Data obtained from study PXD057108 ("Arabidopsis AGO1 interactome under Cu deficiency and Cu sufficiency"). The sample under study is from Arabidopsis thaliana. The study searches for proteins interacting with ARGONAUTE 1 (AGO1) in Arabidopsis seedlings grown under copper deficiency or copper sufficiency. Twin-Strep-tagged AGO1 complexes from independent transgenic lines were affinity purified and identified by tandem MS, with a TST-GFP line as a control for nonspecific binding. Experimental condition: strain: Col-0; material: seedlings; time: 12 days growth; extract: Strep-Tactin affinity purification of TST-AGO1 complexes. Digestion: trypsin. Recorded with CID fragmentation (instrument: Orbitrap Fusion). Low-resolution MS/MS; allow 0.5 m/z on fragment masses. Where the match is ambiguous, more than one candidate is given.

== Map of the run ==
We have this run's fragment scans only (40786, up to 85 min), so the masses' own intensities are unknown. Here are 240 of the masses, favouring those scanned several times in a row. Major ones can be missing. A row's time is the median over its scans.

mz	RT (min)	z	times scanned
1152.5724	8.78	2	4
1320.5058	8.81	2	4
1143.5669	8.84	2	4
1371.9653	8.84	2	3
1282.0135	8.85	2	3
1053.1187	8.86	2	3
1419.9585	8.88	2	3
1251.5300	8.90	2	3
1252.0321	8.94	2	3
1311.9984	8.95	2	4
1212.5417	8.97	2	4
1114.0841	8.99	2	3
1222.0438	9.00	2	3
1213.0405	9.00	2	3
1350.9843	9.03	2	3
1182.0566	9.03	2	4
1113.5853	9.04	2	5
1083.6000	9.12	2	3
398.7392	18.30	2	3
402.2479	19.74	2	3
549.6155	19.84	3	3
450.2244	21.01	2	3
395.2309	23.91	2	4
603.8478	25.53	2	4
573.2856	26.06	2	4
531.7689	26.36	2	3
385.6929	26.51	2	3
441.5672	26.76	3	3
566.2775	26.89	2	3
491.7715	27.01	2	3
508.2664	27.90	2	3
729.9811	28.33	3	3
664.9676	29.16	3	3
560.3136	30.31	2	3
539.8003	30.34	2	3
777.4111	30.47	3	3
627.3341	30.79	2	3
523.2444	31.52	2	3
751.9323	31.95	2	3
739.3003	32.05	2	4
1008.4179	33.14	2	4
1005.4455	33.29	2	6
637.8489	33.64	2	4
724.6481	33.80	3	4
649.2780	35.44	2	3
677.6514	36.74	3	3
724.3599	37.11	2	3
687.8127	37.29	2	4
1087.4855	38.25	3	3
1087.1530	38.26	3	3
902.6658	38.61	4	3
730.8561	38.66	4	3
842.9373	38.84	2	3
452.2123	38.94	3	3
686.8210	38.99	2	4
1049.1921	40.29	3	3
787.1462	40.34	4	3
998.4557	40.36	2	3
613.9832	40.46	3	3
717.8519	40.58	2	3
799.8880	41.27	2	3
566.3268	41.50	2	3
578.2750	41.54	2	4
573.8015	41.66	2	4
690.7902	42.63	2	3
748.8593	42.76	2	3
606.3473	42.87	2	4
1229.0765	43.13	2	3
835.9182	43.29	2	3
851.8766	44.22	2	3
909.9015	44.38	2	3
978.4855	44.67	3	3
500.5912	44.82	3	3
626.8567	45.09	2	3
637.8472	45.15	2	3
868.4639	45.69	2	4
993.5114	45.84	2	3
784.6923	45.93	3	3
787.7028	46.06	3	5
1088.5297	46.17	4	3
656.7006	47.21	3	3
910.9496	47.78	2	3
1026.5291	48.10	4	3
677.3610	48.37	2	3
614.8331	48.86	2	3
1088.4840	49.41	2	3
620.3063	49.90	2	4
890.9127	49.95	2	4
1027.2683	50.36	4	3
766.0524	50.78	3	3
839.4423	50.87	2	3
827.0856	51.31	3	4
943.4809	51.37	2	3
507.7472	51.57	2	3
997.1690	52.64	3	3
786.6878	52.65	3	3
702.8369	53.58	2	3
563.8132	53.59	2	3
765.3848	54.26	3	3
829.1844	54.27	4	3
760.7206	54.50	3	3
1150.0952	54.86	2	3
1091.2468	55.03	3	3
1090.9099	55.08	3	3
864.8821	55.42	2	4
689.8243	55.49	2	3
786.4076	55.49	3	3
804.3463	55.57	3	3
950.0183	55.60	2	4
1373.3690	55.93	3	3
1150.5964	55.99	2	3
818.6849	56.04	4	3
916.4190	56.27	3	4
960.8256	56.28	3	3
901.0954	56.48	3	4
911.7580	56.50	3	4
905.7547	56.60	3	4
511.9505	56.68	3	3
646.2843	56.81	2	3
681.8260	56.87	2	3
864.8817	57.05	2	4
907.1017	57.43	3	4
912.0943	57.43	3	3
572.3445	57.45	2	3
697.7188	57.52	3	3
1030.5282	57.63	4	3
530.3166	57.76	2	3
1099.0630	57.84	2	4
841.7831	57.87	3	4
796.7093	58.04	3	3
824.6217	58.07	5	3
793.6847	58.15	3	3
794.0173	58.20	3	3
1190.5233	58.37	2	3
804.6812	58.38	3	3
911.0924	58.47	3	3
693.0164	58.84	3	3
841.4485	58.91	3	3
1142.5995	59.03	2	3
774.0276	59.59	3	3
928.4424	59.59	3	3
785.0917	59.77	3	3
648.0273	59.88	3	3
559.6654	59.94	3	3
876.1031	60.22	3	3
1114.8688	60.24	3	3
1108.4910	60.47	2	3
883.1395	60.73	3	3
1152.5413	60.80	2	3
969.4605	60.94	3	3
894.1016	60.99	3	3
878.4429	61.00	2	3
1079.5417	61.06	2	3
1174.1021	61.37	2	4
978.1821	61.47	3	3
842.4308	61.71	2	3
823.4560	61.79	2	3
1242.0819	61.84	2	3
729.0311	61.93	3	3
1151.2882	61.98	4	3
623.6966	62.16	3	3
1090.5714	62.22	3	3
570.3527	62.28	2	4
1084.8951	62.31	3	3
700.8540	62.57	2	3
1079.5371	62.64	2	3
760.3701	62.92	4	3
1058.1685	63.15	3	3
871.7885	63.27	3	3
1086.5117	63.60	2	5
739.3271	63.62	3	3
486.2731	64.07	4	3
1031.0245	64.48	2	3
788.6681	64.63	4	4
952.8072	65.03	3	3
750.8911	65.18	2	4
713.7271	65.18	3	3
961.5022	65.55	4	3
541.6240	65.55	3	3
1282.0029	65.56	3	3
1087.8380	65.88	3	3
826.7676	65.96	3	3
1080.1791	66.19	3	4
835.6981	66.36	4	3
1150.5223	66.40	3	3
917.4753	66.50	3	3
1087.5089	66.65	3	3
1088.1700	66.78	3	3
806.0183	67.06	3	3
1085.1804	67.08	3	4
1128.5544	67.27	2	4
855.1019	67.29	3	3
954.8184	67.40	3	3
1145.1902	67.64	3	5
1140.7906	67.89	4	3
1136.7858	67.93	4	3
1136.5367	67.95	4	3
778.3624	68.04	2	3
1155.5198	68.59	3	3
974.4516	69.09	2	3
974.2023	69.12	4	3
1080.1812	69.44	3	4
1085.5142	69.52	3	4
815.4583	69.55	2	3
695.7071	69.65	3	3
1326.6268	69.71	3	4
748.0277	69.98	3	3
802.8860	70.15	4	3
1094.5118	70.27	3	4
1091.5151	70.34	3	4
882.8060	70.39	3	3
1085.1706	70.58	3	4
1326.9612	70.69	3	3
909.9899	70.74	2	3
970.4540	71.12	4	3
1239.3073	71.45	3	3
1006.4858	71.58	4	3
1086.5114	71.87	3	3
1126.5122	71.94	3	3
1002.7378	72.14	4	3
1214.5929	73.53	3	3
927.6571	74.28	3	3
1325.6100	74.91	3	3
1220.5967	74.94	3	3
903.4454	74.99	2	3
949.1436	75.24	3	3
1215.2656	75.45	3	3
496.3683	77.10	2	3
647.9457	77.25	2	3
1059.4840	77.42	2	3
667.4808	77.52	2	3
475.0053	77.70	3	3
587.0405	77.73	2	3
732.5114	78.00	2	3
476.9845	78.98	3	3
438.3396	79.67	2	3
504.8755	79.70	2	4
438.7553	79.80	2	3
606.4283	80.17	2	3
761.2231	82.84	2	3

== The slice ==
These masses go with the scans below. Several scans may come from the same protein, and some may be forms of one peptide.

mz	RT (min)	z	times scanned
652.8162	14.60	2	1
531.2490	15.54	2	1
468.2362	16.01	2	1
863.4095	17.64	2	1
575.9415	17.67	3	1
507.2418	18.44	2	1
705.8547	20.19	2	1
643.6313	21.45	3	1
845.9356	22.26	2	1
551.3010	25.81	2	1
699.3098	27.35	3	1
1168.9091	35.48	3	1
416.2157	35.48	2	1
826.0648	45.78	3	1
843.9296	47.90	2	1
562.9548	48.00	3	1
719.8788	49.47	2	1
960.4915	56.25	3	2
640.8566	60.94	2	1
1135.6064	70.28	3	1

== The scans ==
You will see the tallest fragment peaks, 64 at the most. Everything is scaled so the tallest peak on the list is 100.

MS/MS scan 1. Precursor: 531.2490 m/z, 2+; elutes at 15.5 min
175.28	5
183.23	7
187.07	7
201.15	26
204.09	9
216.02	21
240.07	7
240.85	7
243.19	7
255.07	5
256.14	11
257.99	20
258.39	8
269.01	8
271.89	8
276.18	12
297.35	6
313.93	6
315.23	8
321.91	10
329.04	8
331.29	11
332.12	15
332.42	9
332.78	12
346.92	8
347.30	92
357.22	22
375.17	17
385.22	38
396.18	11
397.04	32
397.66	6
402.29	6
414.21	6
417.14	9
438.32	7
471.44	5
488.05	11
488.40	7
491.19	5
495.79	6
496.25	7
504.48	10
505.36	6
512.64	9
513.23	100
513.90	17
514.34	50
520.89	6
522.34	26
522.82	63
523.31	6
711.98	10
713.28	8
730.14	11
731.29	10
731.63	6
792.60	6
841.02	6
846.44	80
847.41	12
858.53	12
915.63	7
Fragment matches: y2 (204.09), y3 (332.12), y8 (846.44), b2 (216.02), b3 (331.29), b7 (730.14), y2-17 (187.07), y3-17 (315.23), y4-17 (414.21), b3-17 (313.93), a4 (417.14), y5 or y9^2+ (488.05), prec-18^2+ (522.34), y8 isotope (847.41)
Candidate: SQDNEGVQGK
Reliability: very high, 99%
Protein: Histone deacetylation protein Rxt3 (C24_LOCUS21566, A0A5S9Y2W4)

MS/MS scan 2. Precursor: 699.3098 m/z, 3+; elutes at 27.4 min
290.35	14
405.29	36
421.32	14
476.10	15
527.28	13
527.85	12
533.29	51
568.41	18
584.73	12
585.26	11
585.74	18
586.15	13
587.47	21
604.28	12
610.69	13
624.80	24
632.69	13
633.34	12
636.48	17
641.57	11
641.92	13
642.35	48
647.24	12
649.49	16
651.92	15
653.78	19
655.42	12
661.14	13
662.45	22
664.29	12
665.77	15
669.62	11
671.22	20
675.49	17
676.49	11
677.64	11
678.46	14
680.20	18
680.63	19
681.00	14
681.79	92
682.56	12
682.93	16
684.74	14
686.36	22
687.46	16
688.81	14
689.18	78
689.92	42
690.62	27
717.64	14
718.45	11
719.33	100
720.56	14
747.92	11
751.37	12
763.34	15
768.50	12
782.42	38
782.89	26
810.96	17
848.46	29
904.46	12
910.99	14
Fragment matches: y3 (405.29), y5 (533.29), y6 (662.45), y7 (719.33), y8 (848.46), y12^2+ (647.24), b5 (587.47), b10^2+ (568.41), b11^2+ (624.80), b12^2+ (689.18), b14^2+ (782.42), b15^2+ or y15-18^2+ (810.96)
Candidate: ISEKESEDGC(+57.02)LEGEGATER
Reliability: very high, 99%
Protein: Histone deacetylation protein Rxt3 (C24_LOCUS21566, A0A5S9Y2W4)

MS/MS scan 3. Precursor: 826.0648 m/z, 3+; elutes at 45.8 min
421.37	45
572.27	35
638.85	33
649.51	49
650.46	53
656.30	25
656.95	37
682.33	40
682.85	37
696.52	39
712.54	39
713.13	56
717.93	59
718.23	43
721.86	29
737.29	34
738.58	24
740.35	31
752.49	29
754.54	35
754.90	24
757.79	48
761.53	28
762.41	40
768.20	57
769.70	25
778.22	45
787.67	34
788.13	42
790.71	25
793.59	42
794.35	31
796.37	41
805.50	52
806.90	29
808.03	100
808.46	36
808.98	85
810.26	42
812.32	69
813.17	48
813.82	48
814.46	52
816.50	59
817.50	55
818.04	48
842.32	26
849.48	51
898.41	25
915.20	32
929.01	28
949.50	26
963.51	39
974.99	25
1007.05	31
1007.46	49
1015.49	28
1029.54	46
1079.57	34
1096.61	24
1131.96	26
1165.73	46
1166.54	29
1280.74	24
Fragment matches: y3 (421.37), y5 (649.51), y6 (762.41), y7 (849.48), y8 (963.51), y10 (1165.73), y11 (1280.74), y16^2+ (898.41), b12^2+ (656.30), b14^2+ (757.79), b15^2+ (814.46), y10 isotope (1166.54)
Candidate: SQNHLTNGDKTDSDNSLIDVFR
Reliability: high, 90%
Protein: Histone deacetylation protein Rxt3 (C24_LOCUS21566, A0A5S9Y2W4)

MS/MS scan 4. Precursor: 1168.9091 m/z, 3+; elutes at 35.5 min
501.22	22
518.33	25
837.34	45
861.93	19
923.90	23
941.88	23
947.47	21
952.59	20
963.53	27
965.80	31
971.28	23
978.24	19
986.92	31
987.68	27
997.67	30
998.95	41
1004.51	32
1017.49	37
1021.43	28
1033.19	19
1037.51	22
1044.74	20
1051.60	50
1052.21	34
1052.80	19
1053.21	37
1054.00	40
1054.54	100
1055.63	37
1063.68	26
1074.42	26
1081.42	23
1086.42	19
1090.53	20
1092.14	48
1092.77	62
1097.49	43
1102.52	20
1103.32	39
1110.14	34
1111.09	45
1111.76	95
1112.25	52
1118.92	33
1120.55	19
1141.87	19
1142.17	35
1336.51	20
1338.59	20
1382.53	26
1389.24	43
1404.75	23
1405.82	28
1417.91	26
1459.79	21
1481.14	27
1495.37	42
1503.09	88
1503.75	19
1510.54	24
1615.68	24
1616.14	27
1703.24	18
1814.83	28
Fragment matches: y4 (501.22), y8 (963.53), y12 (1404.75), y29^3+ (1092.77), b17 (1814.83), b19^2+ (986.92), b26^2+ (1417.91), b28^2+ (1503.09), b30^2+ (1616.14), b31^3+ (1120.55), y9-17 (1074.42), b19-18^2+ (978.24), b21-18^2+ (1090.53)
Candidate: TGAEKEISQNEKELGEASAKPSEQEYVAPEQK
Reliability: high, 90%
Protein: Histone deacetylation protein Rxt3 (C24_LOCUS21566, A0A5S9Y2W4)

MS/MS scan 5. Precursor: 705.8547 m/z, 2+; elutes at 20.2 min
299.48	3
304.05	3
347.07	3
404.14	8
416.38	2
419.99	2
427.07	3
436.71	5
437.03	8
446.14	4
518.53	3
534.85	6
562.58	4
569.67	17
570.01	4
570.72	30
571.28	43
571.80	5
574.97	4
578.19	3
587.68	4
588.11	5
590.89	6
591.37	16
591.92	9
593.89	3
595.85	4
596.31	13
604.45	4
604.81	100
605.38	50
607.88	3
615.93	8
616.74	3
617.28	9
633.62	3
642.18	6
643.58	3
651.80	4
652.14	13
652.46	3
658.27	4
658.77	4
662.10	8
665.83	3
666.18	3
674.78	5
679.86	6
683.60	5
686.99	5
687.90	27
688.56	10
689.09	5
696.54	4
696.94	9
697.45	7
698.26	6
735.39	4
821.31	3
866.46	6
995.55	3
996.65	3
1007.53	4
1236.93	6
Fragment matches: y3 (404.14), y7 (866.46), y8 (995.55), y10^2+ (604.81), b6 (658.27), b7 (821.31), b9 (1007.53), y6-18 (735.39), y10-18^2+ or y10-17^2+ (596.31), prec-18^2+ (696.94)
Candidate: SDGREIYGETKR
Reliability: very high, 99%
Protein: Histone deacetylation protein Rxt3 (C24_LOCUS21566, A0A5S9Y2W4)

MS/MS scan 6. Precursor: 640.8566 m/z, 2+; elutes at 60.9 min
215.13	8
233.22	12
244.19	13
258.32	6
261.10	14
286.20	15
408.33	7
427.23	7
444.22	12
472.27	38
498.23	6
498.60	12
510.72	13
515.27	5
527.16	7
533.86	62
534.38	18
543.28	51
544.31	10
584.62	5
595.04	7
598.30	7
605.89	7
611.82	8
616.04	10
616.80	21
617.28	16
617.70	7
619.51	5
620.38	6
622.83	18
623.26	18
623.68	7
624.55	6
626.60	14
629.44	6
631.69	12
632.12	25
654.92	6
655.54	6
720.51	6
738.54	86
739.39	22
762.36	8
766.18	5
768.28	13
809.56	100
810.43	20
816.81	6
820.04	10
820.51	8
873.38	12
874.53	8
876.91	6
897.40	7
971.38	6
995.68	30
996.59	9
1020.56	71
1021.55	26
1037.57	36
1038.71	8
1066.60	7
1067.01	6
Fragment matches: y2 (244.19), y7 (738.54), y8 (809.56), y9 (995.68), y9^2+ (498.60), y10 (1066.60), y10^2+ (533.86), b2 (215.13), b3 (286.20), b4 (472.27), b5 (543.28), b10 (1037.57), y7-18 (720.51), b10-17 (1020.56), a3 (258.32), a4 (444.22), a5 (515.27), prec-18^2+ (632.12), b5 isotope (544.31), y7 isotope (739.39), y8 isotope (810.43), y9 isotope (996.59), b10-17 isotope (1021.55), b10 isotope (1038.71)
Candidate: DVAWAPNLGLPK
Reliability: very high, 99%
Protein: Protein transport protein SEC13 homolog B (SEC13B, O64740) (or a close relative)

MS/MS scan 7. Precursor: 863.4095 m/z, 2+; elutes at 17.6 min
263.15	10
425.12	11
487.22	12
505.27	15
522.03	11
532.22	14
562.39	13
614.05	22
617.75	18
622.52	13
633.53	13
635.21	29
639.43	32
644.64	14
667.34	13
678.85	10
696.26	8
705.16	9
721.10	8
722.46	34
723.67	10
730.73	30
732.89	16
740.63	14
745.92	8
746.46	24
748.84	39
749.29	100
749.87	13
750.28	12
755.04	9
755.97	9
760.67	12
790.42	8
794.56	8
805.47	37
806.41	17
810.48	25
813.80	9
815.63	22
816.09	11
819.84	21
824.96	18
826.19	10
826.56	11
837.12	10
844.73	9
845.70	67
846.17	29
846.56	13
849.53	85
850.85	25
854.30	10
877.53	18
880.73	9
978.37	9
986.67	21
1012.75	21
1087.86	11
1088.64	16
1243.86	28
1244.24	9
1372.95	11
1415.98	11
Fragment matches: y9 (849.53), y10 (986.67), y13 (1243.86), y13^2+ (622.52), y14 (1372.95), b6 (639.43), b8 (877.53), b7-18 (722.46)
Candidate: SHEEGVTHPSSSSSVAK
Reliability: very high, 99%
Protein: Histone deacetylation protein Rxt3 (C24_LOCUS21566, A0A5S9Y2W4)

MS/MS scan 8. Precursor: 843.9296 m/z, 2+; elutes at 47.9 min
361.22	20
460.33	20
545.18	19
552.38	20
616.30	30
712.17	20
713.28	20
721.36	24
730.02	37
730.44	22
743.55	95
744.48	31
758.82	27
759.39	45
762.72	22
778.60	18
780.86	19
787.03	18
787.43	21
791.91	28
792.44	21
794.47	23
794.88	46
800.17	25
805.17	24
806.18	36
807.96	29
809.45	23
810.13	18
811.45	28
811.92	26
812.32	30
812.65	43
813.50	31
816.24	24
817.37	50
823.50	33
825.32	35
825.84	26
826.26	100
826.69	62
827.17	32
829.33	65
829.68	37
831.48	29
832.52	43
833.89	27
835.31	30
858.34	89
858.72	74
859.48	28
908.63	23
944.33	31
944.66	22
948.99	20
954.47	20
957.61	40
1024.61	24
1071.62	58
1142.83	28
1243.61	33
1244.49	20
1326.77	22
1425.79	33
Fragment matches: y3 (361.22), y4 (460.33), y6 (743.55), y7 (858.34), y8 (957.61), y9 (1071.62), y10 (1142.83), y11 (1243.61), y15^2+ (794.88), b6 (545.18), b7 (616.30), b8 (730.44), b9 (829.33), b10 (944.33), b13 (1326.77), b14 (1425.79), b9-18 (811.45), b9-17 (812.32), b11-17 (1024.61), prec-18^2+ (835.31), y6 isotope (744.48), y11 isotope (1244.49)
Candidate: VAEGSTANVDPWVVSR
Reliability: very high, 99%
Protein: Histone deacetylation protein Rxt3 (C24_LOCUS21566, A0A5S9Y2W4)

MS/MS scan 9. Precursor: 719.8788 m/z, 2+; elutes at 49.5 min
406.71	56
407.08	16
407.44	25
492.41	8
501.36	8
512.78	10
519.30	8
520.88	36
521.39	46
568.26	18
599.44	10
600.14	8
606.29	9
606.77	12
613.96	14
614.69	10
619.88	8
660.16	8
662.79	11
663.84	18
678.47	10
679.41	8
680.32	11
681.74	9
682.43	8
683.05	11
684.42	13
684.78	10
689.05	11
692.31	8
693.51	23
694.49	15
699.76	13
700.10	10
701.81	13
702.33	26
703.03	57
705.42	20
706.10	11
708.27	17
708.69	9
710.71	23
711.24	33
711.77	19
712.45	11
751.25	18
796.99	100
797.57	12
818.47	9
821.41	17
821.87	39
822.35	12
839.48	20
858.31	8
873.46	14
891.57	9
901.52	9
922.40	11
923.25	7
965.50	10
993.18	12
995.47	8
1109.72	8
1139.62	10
Fragment matches: y5 (599.44), y7^2+ (406.71), y9^2+ (520.88), b7 or y12^2+ (684.42), prec-18^2+ (711.24)
Candidate: ALVDLDGRYFGGR
Reliability: high, 90%
Protein: DNA-damage-repair/toleration protein 111 (DRT111, P42698)

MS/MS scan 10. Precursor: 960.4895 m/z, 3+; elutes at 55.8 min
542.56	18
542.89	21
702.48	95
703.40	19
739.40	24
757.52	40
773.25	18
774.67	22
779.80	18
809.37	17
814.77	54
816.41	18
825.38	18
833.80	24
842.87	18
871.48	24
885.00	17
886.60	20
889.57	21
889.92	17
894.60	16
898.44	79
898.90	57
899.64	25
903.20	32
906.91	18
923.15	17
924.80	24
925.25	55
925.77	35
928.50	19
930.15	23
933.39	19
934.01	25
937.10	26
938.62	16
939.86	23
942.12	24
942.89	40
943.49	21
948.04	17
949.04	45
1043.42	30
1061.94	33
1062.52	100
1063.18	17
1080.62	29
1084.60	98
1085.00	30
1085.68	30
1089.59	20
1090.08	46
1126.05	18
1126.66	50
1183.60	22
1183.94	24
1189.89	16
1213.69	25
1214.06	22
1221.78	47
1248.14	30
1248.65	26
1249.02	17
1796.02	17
Fragment matches: y6 (702.48), y8 (886.60), y10 (1084.60), y10^2+ (542.89), y11 (1213.69), y20^2+ (1062.52), y21^2+ (1126.66), y22^2+ (1183.60), b8 (757.52), b18 (1796.02), b18^2+ (898.44), b22^2+ (1089.59), b8-18 (739.40), b18-18^2+ (889.57), b22-18^2+ (1080.62), y6 isotope (703.40)
Candidate: GGGTIELEPSLTHSSTVEPTLAPMAVER
Reliability: high, 90%
Protein: Histone deacetylation protein Rxt3 (C24_LOCUS21566, A0A5S9Y2W4)

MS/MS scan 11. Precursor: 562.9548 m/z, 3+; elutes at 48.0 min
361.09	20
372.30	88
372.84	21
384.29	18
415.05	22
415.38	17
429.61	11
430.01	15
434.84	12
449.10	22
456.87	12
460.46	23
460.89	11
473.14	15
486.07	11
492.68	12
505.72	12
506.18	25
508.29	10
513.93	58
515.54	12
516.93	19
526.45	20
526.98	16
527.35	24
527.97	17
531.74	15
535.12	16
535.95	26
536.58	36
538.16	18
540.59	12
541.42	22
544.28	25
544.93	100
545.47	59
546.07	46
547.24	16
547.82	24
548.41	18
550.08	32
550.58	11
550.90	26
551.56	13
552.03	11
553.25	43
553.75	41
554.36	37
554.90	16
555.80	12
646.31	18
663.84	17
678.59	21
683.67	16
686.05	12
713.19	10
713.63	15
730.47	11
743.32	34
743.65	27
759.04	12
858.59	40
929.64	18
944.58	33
Same neutral mass as scan 8, in a different charge state and at about the same time. Recurring here: that scan's b6, b8, b10, y4, y6 and y7.
Fragment matches: y4 (460.46), y5 (646.31), y6 (743.32), y6^2+ (372.30), y7 (858.59), y9^2+ (536.58), y14^2+ (759.04), b6 (545.47), b8 (730.47), b9^2+ (415.38), b10 (944.58), b10^2+ (473.14), b14^2+ (713.63), b6-18 or y9-18^2+ (527.35)
Candidate: VAEGSTANVDPWVVSR
Reliability: very high, 99%
Protein: Histone deacetylation protein Rxt3 (C24_LOCUS21566, A0A5S9Y2W4)

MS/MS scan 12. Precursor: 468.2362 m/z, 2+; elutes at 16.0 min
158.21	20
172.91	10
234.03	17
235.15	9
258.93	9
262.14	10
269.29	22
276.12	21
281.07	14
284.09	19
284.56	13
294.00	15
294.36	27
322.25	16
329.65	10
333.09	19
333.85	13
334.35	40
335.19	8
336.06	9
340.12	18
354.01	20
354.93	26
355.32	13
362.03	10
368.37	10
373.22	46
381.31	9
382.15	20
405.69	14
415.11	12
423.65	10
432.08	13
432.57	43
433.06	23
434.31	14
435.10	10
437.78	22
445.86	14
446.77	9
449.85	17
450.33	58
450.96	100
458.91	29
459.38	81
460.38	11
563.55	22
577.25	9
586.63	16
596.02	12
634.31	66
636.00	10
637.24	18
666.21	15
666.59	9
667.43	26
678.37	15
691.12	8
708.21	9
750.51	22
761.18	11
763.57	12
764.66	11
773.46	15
Fragment matches: y5 (634.31), y6 (763.57), y7^2+ (432.57), b4 (373.22), b3-18 (284.09), prec-18^2+ (459.38)
Candidate: ATEAEMKR
Reliability: very high, 99%
Protein: DNA-damage-repair/toleration protein 111 (DRT111, P42698)

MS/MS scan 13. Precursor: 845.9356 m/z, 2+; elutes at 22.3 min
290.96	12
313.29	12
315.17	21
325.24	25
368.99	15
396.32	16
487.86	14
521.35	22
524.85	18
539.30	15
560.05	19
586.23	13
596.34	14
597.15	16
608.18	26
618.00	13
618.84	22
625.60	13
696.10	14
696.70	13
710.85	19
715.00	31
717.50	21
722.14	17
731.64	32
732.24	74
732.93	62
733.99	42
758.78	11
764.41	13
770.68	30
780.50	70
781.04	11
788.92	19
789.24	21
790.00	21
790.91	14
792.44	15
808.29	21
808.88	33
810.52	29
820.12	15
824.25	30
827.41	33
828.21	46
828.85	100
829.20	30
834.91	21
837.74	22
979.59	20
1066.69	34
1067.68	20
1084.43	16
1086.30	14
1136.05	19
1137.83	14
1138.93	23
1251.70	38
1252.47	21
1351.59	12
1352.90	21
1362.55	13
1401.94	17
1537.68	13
Fragment matches: y5 (521.35), y6 (608.18), y9 (979.59), y10 (1066.69), y11 (1137.83), y12 (1251.70), y14^2+ (732.24), y16^2+ (810.52), b7 (625.60), a4 (313.29), y10 isotope (1067.68)
Candidate: AGVIVNASENKSSSAEK
Reliability: very high, 98%
Protein: DNA-damage-repair/toleration protein 111 (DRT111, P42698)

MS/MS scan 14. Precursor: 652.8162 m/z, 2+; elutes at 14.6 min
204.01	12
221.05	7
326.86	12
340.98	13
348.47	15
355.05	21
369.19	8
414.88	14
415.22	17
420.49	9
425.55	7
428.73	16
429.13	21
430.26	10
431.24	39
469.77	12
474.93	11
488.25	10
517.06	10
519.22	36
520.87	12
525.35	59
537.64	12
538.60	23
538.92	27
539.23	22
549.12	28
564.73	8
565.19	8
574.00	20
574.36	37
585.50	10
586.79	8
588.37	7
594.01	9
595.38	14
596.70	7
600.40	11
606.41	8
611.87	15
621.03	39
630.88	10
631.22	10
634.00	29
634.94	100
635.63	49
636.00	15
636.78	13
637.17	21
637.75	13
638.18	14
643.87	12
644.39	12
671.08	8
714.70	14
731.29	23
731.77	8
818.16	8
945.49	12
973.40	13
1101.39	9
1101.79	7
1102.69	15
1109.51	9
Compared with scan 1, this peptide measures about 243.13 Da heavier. Recurring here: that scan's y2. Moved by the same mass: that scan's b3 to 574.36 (b5 here), b7 to 973.40 (b9 here).
Fragment matches: y2 (204.01), y4 (431.24), y5 (488.25), y7 (731.29), b5 (574.36), b9 (973.40), b10 (1101.39), b6-17 (671.08), prec-18^2+ (643.87)
Candidate: SRSQDNEGVQGK
Reliability: high, 90%
Protein: Histone deacetylation protein Rxt3 (C24_LOCUS21566, A0A5S9Y2W4)

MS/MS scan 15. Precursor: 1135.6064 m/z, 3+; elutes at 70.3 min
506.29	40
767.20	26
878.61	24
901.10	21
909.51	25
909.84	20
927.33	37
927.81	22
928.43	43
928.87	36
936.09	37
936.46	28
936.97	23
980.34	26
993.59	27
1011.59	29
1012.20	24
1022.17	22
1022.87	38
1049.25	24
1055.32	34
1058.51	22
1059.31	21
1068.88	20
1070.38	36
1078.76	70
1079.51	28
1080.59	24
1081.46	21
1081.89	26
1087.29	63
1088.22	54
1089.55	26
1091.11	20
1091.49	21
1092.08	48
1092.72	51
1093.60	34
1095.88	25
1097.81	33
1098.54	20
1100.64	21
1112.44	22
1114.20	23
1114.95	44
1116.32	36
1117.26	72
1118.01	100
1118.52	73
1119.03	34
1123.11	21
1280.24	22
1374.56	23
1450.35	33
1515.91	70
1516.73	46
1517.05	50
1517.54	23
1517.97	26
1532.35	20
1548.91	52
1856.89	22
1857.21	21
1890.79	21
Fragment matches: y4 (506.29), y10 (1078.76), y15 (1515.91), y19^2+ (928.43), y22^2+ (1100.64), y33^3+ (1097.81), b15 (1548.91), b18^2+ (909.51), b20^2+ (993.59), b21^2+ (1022.17), b23^2+ (1114.20), b19-18^2+ (936.09), y15 isotope (1516.73)
Candidate: IDQAHPVGVTSVSWAPATAPGALVSSGLLDPVYK selected as M+1
Reliability: high, 85%
Not ruled out: something unlisted, very low, 15%
Protein: Protein transport protein SEC13 homolog B (SEC13B, O64740)

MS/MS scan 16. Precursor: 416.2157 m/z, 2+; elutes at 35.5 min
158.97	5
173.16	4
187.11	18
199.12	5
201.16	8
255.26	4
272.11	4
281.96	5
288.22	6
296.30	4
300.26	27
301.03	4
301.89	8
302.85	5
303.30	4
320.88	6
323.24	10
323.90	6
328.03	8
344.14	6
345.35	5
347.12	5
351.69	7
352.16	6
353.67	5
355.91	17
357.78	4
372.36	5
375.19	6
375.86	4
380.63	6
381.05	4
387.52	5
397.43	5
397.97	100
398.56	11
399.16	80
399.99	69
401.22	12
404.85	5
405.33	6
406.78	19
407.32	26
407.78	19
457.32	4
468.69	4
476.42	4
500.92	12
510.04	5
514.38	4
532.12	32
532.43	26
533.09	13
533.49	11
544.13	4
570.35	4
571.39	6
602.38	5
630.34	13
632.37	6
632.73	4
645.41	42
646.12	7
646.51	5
Fragment matches: no assignments
Candidate: no reliable match

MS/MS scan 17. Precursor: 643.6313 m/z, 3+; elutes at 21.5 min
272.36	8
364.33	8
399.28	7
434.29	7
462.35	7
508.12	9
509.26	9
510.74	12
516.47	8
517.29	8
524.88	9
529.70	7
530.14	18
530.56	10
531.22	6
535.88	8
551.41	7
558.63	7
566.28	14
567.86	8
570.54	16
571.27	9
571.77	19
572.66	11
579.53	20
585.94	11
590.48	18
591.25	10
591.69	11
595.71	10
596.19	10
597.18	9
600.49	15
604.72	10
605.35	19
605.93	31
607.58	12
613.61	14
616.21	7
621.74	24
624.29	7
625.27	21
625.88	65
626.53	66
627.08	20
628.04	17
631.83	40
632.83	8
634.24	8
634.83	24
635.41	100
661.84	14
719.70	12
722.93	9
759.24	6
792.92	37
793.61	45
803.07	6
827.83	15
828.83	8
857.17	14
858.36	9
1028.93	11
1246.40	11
Fragment matches: y7^2+ (462.35), y10^2+ (661.84), y11^2+ (719.70), y12^2+ (792.92), y13^2+ (857.17), y13^3+ (571.77), b9^2+ (567.86), b10^2+ (625.27), b13^2+ (827.83)
Candidate: DTKFDRENQNYNEQK
Reliability: high, 90%
Protein: Histone deacetylation protein Rxt3 (C24_LOCUS21566, A0A5S9Y2W4)

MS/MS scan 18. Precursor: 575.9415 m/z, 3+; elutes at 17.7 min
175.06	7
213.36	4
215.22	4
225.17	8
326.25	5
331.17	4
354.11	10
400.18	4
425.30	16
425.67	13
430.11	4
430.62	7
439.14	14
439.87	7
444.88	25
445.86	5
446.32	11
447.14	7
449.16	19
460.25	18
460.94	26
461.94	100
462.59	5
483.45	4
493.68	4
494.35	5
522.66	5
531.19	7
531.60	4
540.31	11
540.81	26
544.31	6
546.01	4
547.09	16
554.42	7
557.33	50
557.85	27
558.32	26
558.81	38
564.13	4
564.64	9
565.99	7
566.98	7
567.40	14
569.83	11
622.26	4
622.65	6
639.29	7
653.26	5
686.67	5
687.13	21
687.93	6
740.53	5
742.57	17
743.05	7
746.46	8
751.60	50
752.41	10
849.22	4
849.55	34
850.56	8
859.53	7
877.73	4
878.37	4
Fragment matches: y9 (849.55), y9^2+ (425.30), y11^2+ (544.31), y14^2+ (687.13), y15^2+ (751.60), y16^3+ (547.09), b2 (225.17), b3 (354.11), b5 (540.31), b6 (639.29), b7 (740.53), b8^2+ (439.14), y15-18^2+ (742.57), a3 (326.25), y9 isotope (850.56)
Candidate: SHEEGVTHPSSSSSVAK
Reliability: very high, 99%
Protein: Histone deacetylation protein Rxt3 (C24_LOCUS21566, A0A5S9Y2W4)

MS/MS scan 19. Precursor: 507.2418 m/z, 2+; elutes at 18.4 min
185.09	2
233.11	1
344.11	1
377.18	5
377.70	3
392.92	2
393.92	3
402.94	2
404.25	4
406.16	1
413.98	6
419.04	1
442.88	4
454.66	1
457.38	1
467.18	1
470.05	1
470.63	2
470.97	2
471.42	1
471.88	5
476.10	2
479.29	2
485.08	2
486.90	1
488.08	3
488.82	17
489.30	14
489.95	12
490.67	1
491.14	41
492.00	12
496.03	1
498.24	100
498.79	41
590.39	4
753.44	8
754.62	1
Fragment matches: y3 (404.25), y5 (590.39), y6 (753.44), y6^2+ (377.18), y7^2+ (442.88), prec-18^2+ (498.24), y6 isotope (754.62)
Candidate: EMYGETKR
Reliability: very high, 98%
Protein: Histone deacetylation protein Rxt3 (C24_LOCUS21566, A0A5S9Y2W4)

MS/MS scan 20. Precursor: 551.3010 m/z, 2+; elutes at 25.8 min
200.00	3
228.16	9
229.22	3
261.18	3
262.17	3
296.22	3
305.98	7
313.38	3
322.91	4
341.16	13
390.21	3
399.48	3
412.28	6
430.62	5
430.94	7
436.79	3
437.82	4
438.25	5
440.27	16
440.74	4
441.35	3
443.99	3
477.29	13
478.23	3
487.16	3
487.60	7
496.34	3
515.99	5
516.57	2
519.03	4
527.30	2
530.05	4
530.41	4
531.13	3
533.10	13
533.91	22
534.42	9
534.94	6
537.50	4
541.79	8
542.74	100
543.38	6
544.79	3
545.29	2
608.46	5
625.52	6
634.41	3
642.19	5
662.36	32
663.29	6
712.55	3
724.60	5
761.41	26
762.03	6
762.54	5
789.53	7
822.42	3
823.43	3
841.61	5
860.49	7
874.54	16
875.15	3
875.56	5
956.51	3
Against scan 13, this peptide measures about 589.27 Da lighter. Shared peaks include scan 13's b7. Shifted by that mass: that scan's y9 to 390.21 (y3 here), y10 to 477.29 (y4 here), y12 to 662.36 (y6 here).
Fragment matches: y2 (261.18), y3 (390.21), y4 (477.29), y6 (662.36), y7 (761.41), y8 (874.54), b3 (228.16), b4 (341.16), b5 (440.27), b7 (625.52), b8 (712.55), b9 (841.61), y9-17 (956.51), b7-17 (608.46), b9-18 (823.43), prec-18^2+ (542.74), y4 isotope (478.23), y6 isotope (663.29)
Candidate: AGVIVNASENK
Reliability: very high, 99%
Protein: DNA-damage-repair/toleration protein 111 (DRT111, P42698)

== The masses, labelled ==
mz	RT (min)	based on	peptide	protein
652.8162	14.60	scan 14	SRSQDNEGVQGK	Histone deacetylation protein Rxt3 (A0A5S9Y2W4)
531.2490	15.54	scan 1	SQDNEGVQGK	Histone deacetylation protein Rxt3 (A0A5S9Y2W4)
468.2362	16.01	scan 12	ATEAEMKR	DRT111
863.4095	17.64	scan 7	SHEEGVTHPSSSSSVAK	Histone deacetylation protein Rxt3 (A0A5S9Y2W4)
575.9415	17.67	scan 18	SHEEGVTHPSSSSSVAK	Histone deacetylation protein Rxt3 (A0A5S9Y2W4)
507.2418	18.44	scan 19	EMYGETKR	Histone deacetylation protein Rxt3 (A0A5S9Y2W4)
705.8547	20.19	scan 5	SDGREIYGETKR	Histone deacetylation protein Rxt3 (A0A5S9Y2W4)
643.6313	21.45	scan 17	DTKFDRENQNYNEQK	Histone deacetylation protein Rxt3 (A0A5S9Y2W4)
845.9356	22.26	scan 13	AGVIVNASENKSSSAEK	DRT111
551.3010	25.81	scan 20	AGVIVNASENK	DRT111
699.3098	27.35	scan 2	ISEKESEDGC(+57.02)LEGEGATER	Histone deacetylation protein Rxt3 (A0A5S9Y2W4)
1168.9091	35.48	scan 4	TGAEKEISQNEKELGEASAKPSEQEYVAPEQK	Histone deacetylation protein Rxt3 (A0A5S9Y2W4)
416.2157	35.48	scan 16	no label	-
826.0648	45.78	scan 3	SQNHLTNGDKTDSDNSLIDVFR	Histone deacetylation protein Rxt3 (A0A5S9Y2W4)
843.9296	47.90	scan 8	VAEGSTANVDPWVVSR	Histone deacetylation protein Rxt3 (A0A5S9Y2W4)
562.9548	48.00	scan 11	VAEGSTANVDPWVVSR	Histone deacetylation protein Rxt3 (A0A5S9Y2W4)
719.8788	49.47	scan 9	ALVDLDGRYFGGR	DRT111
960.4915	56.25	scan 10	GGGTIELEPSLTHSSTVEPTLAPMAVER	Histone deacetylation protein Rxt3 (A0A5S9Y2W4)
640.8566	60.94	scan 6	DVAWAPNLGLPK	SEC13B (or a close relative)
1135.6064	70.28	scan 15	IDQAHPVGVTSVSWAPATAPGALVSSGLLDPVYK selected as M+1	SEC13B

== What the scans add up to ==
- Scans 1, 2, 3, 4, 5, 7, 8, 10, 11, 14, 17, 18 and 19: 11 peptides of Histone deacetylation protein Rxt3 (C24_LOCUS21566, A0A5S9Y2W4). These scans cover residues 8-24, 169-180, 216-223, 255-269, 296-311, 431-462, 499-517, 549-560, 704-731 and 835-856 of its 918 residues.
- Scans 6 and 15: 2 peptides of Protein transport protein SEC13 homolog B (SEC13B, O64740). These scans cover residues 145-178 and 215-226 of its 302 residues. 1 of the peptides could also come from a close relative.
- Scans 9, 12, 13 and 20: 4 peptides of DNA-damage-repair/toleration protein 111 (DRT111, P42698). These scans cover residues 121-128, 253-269 and 348-360 of its 387 residues.